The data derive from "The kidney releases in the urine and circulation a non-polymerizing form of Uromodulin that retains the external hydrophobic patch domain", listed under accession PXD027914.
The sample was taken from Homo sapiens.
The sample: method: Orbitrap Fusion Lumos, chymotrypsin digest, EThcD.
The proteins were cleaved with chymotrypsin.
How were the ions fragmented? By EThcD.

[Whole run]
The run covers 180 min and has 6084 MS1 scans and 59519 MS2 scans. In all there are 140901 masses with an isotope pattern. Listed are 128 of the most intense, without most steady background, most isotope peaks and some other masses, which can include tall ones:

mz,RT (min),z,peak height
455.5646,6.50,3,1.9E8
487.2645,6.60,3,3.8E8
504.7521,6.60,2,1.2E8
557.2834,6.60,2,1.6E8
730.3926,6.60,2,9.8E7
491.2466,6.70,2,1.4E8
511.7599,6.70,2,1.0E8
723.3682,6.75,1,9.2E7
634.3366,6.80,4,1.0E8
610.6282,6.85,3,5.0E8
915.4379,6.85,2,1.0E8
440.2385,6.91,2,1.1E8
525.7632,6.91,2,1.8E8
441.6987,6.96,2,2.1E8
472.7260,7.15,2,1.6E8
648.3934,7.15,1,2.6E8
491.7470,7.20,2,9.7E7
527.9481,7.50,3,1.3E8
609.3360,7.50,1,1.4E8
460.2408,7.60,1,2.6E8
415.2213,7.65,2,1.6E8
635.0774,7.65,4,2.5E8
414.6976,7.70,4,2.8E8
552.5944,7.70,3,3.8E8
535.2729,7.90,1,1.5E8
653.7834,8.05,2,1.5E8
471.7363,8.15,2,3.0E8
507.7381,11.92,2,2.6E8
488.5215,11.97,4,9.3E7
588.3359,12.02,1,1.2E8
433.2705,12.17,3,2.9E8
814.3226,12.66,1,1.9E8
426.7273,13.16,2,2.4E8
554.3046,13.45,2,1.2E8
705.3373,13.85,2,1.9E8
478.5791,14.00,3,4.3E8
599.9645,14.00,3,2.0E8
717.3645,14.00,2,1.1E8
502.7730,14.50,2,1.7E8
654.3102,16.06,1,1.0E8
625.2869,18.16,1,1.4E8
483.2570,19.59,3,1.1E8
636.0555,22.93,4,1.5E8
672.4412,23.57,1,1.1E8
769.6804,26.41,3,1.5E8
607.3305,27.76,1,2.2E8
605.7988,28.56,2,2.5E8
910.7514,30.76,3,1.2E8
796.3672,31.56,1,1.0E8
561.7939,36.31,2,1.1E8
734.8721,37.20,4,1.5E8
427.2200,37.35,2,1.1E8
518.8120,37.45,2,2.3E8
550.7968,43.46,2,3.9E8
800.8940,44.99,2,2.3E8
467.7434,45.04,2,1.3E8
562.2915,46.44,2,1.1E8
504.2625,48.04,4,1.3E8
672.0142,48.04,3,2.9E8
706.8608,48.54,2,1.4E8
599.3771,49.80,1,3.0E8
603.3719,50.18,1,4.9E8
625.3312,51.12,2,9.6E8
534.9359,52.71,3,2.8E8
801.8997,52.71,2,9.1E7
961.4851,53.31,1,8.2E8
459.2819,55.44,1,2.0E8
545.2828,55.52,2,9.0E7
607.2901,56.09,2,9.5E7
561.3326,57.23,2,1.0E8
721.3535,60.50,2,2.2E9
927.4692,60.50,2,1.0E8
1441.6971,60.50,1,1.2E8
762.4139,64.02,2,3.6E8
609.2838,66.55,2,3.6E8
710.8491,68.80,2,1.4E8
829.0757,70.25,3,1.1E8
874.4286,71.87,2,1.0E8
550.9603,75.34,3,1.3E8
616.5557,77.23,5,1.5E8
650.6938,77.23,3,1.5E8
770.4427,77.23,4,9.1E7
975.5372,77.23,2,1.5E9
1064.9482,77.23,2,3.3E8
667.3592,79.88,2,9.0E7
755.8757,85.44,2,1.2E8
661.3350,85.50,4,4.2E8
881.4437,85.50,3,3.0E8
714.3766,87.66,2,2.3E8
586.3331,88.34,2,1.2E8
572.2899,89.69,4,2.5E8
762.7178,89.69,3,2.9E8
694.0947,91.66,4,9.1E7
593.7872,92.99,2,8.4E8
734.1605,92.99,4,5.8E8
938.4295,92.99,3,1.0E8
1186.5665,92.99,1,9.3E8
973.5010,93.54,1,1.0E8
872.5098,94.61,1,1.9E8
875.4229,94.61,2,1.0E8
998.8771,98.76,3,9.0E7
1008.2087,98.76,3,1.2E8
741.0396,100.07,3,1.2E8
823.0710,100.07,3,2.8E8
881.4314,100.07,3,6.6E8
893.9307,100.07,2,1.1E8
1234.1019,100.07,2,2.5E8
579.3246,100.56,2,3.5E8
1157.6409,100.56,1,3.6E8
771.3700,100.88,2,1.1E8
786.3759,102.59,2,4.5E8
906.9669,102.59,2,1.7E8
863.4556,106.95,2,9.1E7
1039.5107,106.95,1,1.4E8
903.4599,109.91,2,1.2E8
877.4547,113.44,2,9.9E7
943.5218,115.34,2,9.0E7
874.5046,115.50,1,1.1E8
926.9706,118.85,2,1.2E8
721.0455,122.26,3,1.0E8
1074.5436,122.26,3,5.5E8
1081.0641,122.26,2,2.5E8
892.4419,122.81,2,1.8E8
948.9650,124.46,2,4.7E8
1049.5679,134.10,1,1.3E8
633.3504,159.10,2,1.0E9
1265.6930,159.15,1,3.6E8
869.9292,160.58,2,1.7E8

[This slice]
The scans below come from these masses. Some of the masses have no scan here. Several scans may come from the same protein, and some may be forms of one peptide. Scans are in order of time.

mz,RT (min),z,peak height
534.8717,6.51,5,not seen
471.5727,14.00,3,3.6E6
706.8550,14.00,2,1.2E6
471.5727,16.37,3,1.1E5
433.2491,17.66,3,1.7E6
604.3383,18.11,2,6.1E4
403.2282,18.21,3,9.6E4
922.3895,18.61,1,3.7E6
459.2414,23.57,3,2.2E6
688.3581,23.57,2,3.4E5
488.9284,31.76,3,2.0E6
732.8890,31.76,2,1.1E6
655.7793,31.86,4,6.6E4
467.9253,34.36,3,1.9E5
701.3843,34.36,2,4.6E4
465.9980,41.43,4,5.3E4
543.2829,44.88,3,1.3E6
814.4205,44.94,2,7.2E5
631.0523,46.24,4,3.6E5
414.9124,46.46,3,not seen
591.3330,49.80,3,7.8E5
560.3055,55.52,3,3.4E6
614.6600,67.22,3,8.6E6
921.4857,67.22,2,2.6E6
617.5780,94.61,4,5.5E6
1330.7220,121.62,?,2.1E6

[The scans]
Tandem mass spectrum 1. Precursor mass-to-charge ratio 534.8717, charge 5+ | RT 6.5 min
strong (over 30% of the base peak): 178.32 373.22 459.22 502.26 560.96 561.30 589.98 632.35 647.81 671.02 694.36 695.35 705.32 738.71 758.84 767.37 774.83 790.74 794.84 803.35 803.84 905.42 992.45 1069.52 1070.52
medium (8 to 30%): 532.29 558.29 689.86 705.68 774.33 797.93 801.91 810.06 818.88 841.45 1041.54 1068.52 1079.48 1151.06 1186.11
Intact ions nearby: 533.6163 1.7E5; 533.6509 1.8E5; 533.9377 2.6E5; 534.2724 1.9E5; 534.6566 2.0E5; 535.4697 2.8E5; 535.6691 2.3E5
Peptide candidates:
#1 QVQEC[Carbamidomethyl]NKSSSKDNIRGKHVRHY | highly likely, 90%
Protein: Ceruloplasmin (CP, P00450)
Annotated peaks:
* 373.22 = c3
* 459.22 = z3
* 502.26 = c4
* 558.29 = z4
* 560.96 = z14+++
* 561.30 = z14+++ iso1
* 589.98 = z15+++
* 632.35 = z10++
* 689.86 = z11++
* 695.35 = z5

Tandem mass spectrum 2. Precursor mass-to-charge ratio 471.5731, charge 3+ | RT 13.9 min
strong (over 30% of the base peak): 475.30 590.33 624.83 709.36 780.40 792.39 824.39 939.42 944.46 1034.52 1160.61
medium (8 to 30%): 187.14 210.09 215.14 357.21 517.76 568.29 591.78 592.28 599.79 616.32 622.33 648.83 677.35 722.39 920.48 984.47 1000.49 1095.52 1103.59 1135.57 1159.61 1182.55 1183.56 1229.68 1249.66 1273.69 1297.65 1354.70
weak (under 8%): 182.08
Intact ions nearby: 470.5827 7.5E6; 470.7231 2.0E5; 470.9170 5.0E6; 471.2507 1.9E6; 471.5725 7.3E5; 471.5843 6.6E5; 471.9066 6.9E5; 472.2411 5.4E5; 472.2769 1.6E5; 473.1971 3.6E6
Peptide candidates:
#1 TISRDDSKNTLY | almost certain, 99%
Protein: Immunoglobulin heavy variable 3-15 (IGHV3-15, A0A0B4J1V0)
Annotated peaks:
* 182.08 = y1
* 187.14 = a2
* 215.14 = b2
* 475.30 = c4
* 517.76 = c9++
* 568.29 = c10++
* 590.33 = c5
* 591.78 = z10++
* 592.28 = z10++ iso1
* 599.79 = y10++
* 616.32 = b11++
* 622.33 = z5
* 624.83 = c11++
* 709.36 = z6
* 792.39 = c7
* 824.39 = z7
* 920.48 = c8
* 939.42 = z8
* 1034.52 = c9
* 1095.52 = z9
* 1135.57 = c10
* 1182.55 = z10
* 1183.56 = z10+H

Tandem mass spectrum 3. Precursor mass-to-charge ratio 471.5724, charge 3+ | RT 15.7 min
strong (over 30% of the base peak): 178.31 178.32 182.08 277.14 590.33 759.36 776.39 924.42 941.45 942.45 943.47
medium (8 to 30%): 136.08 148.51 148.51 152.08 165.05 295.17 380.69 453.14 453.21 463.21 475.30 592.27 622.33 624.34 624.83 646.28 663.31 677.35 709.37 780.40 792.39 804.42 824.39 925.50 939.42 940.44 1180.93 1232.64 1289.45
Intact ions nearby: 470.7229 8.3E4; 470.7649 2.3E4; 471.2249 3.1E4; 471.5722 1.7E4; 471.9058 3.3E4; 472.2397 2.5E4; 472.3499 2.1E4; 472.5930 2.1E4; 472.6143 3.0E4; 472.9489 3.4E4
Same precursor as scan 2, but 2 min later. Recurring here: that scan's c5, c7, c11++, y1, z5, z6, z7 and z8.
Peptide candidates:
#1 TISRDDSKNTLY | almost certain, 99%
Protein: Immunoglobulin heavy variable 3-15 (IGHV3-15, A0A0B4J1V0)
Annotated peaks:
* 136.08 = immonium Y
* 182.08 = y1
* 295.17 = y2
* 475.30 = c4
* 590.33 = c5
* 622.33 = z5
* 624.83 = c11++
* 709.37 = z6
* 792.39 = c7
* 824.39 = z7
* 939.42 = z8

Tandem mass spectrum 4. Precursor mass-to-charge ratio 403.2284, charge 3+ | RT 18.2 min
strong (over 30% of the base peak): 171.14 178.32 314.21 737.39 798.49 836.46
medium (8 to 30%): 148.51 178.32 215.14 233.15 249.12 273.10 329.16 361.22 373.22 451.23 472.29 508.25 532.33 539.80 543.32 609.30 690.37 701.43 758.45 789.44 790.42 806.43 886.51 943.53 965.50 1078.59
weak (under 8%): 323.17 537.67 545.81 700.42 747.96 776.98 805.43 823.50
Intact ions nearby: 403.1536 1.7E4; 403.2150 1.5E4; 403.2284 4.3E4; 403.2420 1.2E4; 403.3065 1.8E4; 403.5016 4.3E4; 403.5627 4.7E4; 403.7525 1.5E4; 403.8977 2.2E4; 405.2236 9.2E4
Peptide candidates:
#1 TFGQGTKVEIK | almost certain, 99%
Protein: Immunoglobulin kappa joining 1 (IGKJ1, A0A0A0MT89)
Annotated peaks:
* 249.12 = b2
* 323.17 = c3
* 373.22 = z3
* 451.23 = c4
* 472.29 = z4
* 508.25 = c5
* 539.80 = c10++
* 545.81 = z10++
* 609.30 = c6
* 700.42 = y6-NH3
* 701.43 = z6
* 737.39 = c7
* 758.45 = z7
* 836.46 = c8
* 886.51 = z8
* 943.53 = z9
* 965.50 = c9
* 1078.59 = c10

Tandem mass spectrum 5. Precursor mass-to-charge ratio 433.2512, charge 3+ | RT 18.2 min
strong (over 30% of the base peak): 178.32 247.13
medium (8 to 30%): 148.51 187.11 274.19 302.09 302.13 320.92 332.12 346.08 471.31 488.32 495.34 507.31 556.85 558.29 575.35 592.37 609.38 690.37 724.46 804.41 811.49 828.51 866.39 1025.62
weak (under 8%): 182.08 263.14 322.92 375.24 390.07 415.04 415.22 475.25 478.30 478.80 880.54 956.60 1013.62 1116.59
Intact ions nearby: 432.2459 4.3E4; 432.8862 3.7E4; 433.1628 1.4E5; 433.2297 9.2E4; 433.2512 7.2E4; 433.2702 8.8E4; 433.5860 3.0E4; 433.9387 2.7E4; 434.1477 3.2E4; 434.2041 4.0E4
Peptide candidates:
#1 VHLKNLASRPY | highly likely, 90%
Protein: Ceruloplasmin (CP, P00450)
Annotated peaks:
* 182.08 = y1
* 495.34 = c4
* 609.38 = c5
* 690.37 = z6
* 804.41 = z7
* 880.54 = c8

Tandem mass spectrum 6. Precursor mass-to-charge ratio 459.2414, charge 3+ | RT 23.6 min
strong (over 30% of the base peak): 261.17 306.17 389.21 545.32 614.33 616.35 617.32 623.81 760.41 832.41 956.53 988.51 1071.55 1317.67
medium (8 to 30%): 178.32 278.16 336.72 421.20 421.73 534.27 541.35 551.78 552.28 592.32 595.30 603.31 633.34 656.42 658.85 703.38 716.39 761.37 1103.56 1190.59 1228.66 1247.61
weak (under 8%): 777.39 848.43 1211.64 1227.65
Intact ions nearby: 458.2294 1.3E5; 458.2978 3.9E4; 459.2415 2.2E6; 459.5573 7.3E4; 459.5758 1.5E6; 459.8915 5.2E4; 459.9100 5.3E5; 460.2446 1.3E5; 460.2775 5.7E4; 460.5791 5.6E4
Peptide candidates:
#1 LGSNRASGVPDRF | almost certain, 99%
Protein: Immunoglobulin kappa variable 2D-28 (IGKV2D-28, P01615)
Annotated peaks:
* 306.17 = z2
* 389.21 = c4
* 421.20 = z3
* 421.73 = b9++
* 534.27 = y4
* 545.32 = c5
* 551.78 = z10++
* 595.30 = z11++
* 603.31 = y11++
* 614.33 = c12++
* 616.35 = c6
* 617.32 = z5
* 623.81 = z12++
* 633.34 = y5
* 703.38 = c7
* 760.41 = c8
* 761.37 = z7
* 777.39 = y7
* 832.41 = z8
* 848.43 = y8
* 956.53 = c10
* 988.51 = z9
* 1071.55 = c11
* 1103.56 = z10+H
* 1190.59 = z11+H
* 1227.65 = c12
* 1247.61 = z12+H

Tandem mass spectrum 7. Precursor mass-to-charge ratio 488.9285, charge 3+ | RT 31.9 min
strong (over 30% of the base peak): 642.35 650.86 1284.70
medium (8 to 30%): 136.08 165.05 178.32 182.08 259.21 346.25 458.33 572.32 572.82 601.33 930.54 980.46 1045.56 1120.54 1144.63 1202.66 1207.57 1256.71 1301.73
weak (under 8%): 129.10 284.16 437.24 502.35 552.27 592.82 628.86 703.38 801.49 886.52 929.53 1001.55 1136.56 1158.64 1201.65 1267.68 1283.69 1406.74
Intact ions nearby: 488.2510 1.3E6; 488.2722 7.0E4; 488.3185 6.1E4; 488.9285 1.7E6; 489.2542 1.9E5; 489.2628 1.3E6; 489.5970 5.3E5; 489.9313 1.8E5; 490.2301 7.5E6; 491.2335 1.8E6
Peptide candidates:
#1 KISRVEAEDVGVY | almost certain, 99%
Protein: Immunoglobulin kappa variable 2D-28 (IGKV2D-28, P01615) (or a close relative)
Annotated peaks:
* 136.08 = immonium Y
* 182.08 = y1
* 259.21 = c2
* 346.25 = c3
* 437.24 = y4
* 502.35 = c4
* 552.27 = y5
* 572.82 = c10++
* 592.82 = b11++
* 601.33 = c11++
* 642.35 = b12++
* 650.86 = c12++
* 801.49 = c7
* 929.53 = c8-H
* 930.54 = c8
* 980.46 = y9
* 1045.56 = c9
* 1120.54 = z10
* 1136.56 = y10
* 1144.63 = c10
* 1201.65 = c11
* 1207.57 = z11
* 1283.69 = b12

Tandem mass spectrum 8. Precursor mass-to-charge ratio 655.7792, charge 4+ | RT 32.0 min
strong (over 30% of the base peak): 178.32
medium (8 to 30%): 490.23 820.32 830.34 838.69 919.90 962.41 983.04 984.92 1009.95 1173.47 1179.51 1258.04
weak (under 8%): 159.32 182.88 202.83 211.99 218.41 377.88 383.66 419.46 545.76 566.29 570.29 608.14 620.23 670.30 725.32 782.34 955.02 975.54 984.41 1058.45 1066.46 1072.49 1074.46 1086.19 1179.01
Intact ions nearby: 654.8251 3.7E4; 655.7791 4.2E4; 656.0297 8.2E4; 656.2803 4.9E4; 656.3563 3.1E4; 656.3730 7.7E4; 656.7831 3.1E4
Peptide candidates:
#1 C[Carbamidomethyl]SEPEKVDKDNEDFQESNRMY | highly likely, 90%
Protein: Ceruloplasmin (CP, P00450)
Annotated peaks:
* 545.76 = c9++
* 620.23 = c5
* 670.30 = y5
* 782.34 = c13++
* 830.34 = z13++
* 919.90 = c15++
* 962.41 = c8
* 984.41 = c16++
* 1058.45 = z8
* 1074.46 = y8
* 1173.47 = z9
* 1179.01 = z19++
* 1179.51 = z19++ iso1

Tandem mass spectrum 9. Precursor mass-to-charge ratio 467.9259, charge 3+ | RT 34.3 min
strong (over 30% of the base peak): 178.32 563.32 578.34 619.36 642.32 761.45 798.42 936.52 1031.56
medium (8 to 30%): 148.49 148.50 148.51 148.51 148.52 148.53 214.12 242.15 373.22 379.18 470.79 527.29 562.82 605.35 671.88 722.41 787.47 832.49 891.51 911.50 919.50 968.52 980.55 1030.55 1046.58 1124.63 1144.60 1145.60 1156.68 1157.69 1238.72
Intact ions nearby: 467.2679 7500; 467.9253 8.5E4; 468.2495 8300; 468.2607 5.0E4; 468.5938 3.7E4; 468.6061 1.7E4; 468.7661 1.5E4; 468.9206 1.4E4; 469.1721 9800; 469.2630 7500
Peptide candidates:
#1 LQNGPDRIGRLY | almost certain, 99%
Protein: Ceruloplasmin (CP, P00450)
Annotated peaks:
* 242.15 = b2
* 373.22 = c3
* 527.29 = c5
* 562.82 = c10++
* 563.32 = c10++ iso1
* 605.35 = z5
* 619.36 = c11++
* 642.32 = c6
* 761.45 = z6
* 798.42 = c7
* 911.50 = c8
* 968.52 = c9
* 1030.55 = z9
* 1031.56 = z9+H
* 1046.58 = y9
* 1124.63 = c10
* 1144.60 = z10
* 1145.60 = z10+H

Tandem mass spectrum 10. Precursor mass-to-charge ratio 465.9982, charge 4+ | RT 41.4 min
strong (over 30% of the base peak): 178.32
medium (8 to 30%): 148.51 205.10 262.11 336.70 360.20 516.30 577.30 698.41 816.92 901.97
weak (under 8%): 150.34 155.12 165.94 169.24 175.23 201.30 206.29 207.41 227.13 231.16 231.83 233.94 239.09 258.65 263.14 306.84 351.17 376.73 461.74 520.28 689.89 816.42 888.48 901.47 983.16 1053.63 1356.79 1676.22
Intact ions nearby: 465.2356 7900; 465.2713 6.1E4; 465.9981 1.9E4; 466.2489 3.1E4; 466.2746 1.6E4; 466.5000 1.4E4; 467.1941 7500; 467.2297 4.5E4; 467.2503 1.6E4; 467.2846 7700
Peptide candidates:
#1 RGERRDTANLFPQTSL | highly likely, 90%
Protein: Ceruloplasmin (CP, P00450)
Annotated peaks:
* 231.16 = c2
* 258.65 = c4++
* 336.70 = c5++
* 360.20 = c3
* 461.74 = prec-NH3++++
* 516.30 = c4
* 520.28 = c13+++
* 577.30 = b15+++
* 816.42 = z14++
* 816.92 = z14++ iso1
* 888.48 = c7

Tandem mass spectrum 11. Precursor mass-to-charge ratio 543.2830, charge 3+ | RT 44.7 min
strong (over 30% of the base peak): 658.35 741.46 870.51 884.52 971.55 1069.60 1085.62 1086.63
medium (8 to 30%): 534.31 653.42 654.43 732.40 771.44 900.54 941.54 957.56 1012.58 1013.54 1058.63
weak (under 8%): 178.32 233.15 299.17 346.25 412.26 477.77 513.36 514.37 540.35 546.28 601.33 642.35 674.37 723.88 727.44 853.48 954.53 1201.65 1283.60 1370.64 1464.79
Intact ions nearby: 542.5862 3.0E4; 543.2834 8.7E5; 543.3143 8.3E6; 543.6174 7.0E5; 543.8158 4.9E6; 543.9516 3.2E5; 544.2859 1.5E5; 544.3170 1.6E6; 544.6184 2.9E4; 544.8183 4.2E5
Relative to scan 7, the neutral mass is about 163.06 Da heavier. Recurring here: that scan's b12++, c3, c11 and c11++. Moved by the same mass, divided by the ion's charge: scan 7's c12++ to 732.40 (c13++ here), z10 to 1283.60 (z11 here), z11 to 1370.64 (z12 here).
Peptide candidates:
#1 KISRVEAEDVGVYY | highly likely, 90%
Protein: Immunoglobulin kappa variable 2D-28 (IGKV2D-28, P01615) (or a close relative)
Annotated peaks:
* 346.25 = c3
* 601.33 = c11++
* 642.35 = b12++
* 723.88 = b13++
* 732.40 = c13++
* 1201.65 = c11
* 1283.60 = z11
* 1370.64 = z12
Likely interfering peptide: GAGLLKPSETL (2+), giving y2 233.15, b4 299.17, b5 412.26, b6 540.35, y5 546.28, y6 674.37, b9 853.48, y8 900.54, b10 954.53, y9 957.56

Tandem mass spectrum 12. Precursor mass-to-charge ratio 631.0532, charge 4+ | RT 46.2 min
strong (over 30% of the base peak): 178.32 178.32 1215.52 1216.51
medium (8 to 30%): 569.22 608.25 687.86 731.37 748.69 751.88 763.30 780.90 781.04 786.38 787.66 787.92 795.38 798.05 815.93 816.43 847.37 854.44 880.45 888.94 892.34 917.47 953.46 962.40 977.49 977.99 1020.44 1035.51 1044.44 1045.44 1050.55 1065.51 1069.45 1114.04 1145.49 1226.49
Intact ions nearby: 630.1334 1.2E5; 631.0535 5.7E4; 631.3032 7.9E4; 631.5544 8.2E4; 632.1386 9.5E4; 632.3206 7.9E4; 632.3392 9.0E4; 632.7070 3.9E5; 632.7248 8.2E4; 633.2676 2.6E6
Peptide candidates:
#1 DYASDHGEKKLISVDTEHSNIY | almost certain, 99%
Protein: Ceruloplasmin (CP, P00450)
Annotated peaks:
* 569.22 = c5
* 687.86 = c12++
* 731.37 = c13++
* 748.69 = c20+++
* 751.88 = z13++
* 763.30 = c7
* 780.90 = c14++
* 786.38 = c21+++
* 815.93 = z14++
* 816.43 = z14++ iso1
* 847.37 = z7
* 880.45 = z15++
* 888.94 = c16++
* 892.34 = c8
* 953.46 = c17++
* 962.40 = z8
* 977.49 = z17++
* 977.99 = z17++ iso1
* 1020.44 = c9
* 1065.51 = c19++
* 1114.04 = z20++

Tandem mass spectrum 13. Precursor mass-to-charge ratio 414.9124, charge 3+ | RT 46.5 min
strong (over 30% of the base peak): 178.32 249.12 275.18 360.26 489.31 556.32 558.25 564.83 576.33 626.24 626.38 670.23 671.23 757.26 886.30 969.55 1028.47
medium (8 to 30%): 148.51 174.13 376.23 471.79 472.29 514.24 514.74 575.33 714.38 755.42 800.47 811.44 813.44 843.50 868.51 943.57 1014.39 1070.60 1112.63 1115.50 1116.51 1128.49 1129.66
Peptide candidates:
#1 RTTIEKPVWL | almost certain, 99%
Protein: Ceruloplasmin (CP, P00450)
Annotated peaks:
* 174.13 = c1
* 275.18 = c2
* 376.23 = c3
* 471.79 = c8++
* 472.29 = b4
* 489.31 = c4
* 556.32 = b9++
* 564.83 = c9++
* 626.38 = z5
* 755.42 = z6
* 843.50 = c7
* 868.51 = z7
* 969.55 = z8
* 1070.60 = z9

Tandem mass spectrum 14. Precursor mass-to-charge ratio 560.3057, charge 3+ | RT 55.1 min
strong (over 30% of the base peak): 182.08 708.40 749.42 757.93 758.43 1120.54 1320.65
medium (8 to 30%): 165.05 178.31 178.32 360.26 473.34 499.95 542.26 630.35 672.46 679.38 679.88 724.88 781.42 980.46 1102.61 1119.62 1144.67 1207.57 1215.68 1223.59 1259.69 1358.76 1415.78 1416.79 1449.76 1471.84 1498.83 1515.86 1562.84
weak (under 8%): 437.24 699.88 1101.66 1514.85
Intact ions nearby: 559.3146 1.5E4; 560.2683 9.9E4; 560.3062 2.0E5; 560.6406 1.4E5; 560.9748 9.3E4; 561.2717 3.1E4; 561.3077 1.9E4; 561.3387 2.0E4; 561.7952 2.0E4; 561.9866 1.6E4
Compared with scan 7, the neutral mass is about 214.13 Da heavier. Recurring here: that scan's y1, y4, y9, z10 and z11. Moved by the same mass, divided by the ion's charge: that scan's b11++ to 699.88 (b13++ here), b12++ to 749.42 (b14++ here), c2 to 473.34 (c4 here), c8 to 1144.67 (c10 here), c9 to 1259.69 (c11 here).
Peptide candidates:
#1 TLKISRVEAEDVGVY | almost certain, 99%
Protein: Immunoglobulin kappa variable 2D-28 (IGKV2D-28, P01615) (or a close relative)
Annotated peaks:
* 182.08 = y1
* 360.26 = c3
* 437.24 = y4
* 473.34 = c4
* 630.35 = c11++
* 679.88 = c12++
* 699.88 = b13++
* 708.40 = c13++
* 724.88 = z13++
* 749.42 = b14++
* 757.93 = c14++
* 758.43 = c14++ iso1
* 781.42 = z14++
* 980.46 = y9
* 1120.54 = z10
* 1144.67 = c10
* 1207.57 = z11
* 1223.59 = y11
* 1259.69 = c11
* 1320.65 = z12
* 1358.76 = c12
* 1415.78 = c13
* 1449.76 = z13+H
* 1514.85 = c14
* 1562.84 = z14+H

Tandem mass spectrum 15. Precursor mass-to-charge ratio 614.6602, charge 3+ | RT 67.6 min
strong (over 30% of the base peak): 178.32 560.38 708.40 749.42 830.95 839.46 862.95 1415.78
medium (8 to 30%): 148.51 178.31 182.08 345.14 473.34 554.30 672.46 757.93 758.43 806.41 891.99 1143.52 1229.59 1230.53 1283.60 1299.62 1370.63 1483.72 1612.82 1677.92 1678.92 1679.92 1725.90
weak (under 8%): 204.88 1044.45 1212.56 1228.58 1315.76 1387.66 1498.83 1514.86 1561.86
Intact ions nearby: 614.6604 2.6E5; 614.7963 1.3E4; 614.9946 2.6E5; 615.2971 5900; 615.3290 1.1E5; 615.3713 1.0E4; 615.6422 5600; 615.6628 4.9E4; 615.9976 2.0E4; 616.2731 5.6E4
Against scan 14, this peptide measures about 163.06 Da heavier. The peaks in common include that scan's b14++, c4, c13, c13++, c14, c14++ and y1. Shifted by that mass, divided by the ion's charge: that scan's y9 to 1143.52 (y10 here), z10 to 1283.60 (z11 here), z11 to 1370.63 (z12 here), z12 to 1483.72 (z13 here), z13++ to 806.41 (z14++ here).
Peptide candidates:
#1 TLKISRVEAEDVGVYY | almost certain, 99%
Protein: Immunoglobulin kappa variable 2D-28 (IGKV2D-28, P01615) (or a close relative)
Annotated peaks:
* 182.08 = y1
* 345.14 = y2
* 473.34 = c4
* 560.38 = c5
* 708.40 = c13++
* 749.42 = b14++
* 757.93 = c14++
* 758.43 = c14++ iso1
* 806.41 = z14++
* 830.95 = b15++
* 839.46 = c15++
* 862.95 = z15++
* 1044.45 = y9
* 1143.52 = y10
* 1283.60 = z11
* 1299.62 = y11
* 1370.63 = z12
* 1415.78 = c13
* 1483.72 = z13
* 1514.86 = c14
* 1612.82 = z14+H
* 1677.92 = c15
* 1678.92 = c15 iso1
* 1679.92 = c15 iso2
* 1725.90 = z15+H

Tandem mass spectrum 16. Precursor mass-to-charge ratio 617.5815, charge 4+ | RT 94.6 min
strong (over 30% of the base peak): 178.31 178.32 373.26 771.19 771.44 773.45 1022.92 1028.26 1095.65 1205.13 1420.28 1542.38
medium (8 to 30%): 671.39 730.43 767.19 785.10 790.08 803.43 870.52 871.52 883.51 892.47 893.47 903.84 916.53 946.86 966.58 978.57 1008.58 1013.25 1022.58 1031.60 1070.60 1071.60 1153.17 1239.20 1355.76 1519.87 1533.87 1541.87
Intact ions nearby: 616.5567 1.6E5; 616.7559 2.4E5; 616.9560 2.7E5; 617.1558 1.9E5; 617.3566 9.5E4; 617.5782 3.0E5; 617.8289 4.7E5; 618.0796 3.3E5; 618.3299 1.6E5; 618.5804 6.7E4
Peptide candidates: not identified

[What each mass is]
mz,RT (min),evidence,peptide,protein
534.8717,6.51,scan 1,QVQEC[Carbamidomethyl]NKSSSKDNIRGKHVRHY,CP
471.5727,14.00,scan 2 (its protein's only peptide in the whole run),TISRDDSKNTLY,IGHV3-15 (rests on one peptide)
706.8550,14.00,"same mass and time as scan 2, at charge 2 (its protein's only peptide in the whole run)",TISRDDSKNTLY,IGHV3-15 (rests on one peptide)
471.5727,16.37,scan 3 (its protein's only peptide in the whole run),TISRDDSKNTLY,IGHV3-15 (rests on one peptide)
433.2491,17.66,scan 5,VHLKNLASRPY,CP
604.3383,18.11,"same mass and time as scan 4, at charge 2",TFGQGTKVEIK,IGKJ1
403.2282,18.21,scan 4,TFGQGTKVEIK,IGKJ1
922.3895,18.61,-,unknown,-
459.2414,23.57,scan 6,LGSNRASGVPDRF,IGKV2D-28
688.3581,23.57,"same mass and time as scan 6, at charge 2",LGSNRASGVPDRF,IGKV2D-28
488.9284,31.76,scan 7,KISRVEAEDVGVY,IGKV2D-28 (or a close relative)
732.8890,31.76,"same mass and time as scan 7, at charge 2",KISRVEAEDVGVY,IGKV2D-28 (or a close relative)
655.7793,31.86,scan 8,C[Carbamidomethyl]SEPEKVDKDNEDFQESNRMY,CP
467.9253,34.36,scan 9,LQNGPDRIGRLY,CP
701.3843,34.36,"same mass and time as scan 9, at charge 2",LQNGPDRIGRLY,CP
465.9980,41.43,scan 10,RGERRDTANLFPQTSL,CP
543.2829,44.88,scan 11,KISRVEAEDVGVYY,IGKV2D-28 (or a close relative)
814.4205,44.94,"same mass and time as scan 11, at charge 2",KISRVEAEDVGVYY,IGKV2D-28 (or a close relative)
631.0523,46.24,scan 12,DYASDHGEKKLISVDTEHSNIY,CP
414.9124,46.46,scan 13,RTTIEKPVWL,CP
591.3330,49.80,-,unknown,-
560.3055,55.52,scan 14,TLKISRVEAEDVGVY,IGKV2D-28 (or a close relative)
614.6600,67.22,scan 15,TLKISRVEAEDVGVYY,IGKV2D-28 (or a close relative)
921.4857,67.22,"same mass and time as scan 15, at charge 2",TLKISRVEAEDVGVYY,IGKV2D-28 (or a close relative)
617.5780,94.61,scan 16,unknown,-
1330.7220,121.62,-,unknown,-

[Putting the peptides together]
- Scans 1, 5, 8, 9, 10, 12 and 13: 7 peptides of Ceruloplasmin (CP, P00450). These scans cover residues 34-67, 81-90, 107-117, 240-260, 353-374 and 668-683 of its 1065 residues.
- Scans 6, 7, 11, 14 and 15: 5 peptides of Immunoglobulin kappa variable 2D-28 (IGKV2D-28, P01615). These scans cover residues 75-87 and 97-112 of its 120 residues. 4 of the peptides could also come from a close relative.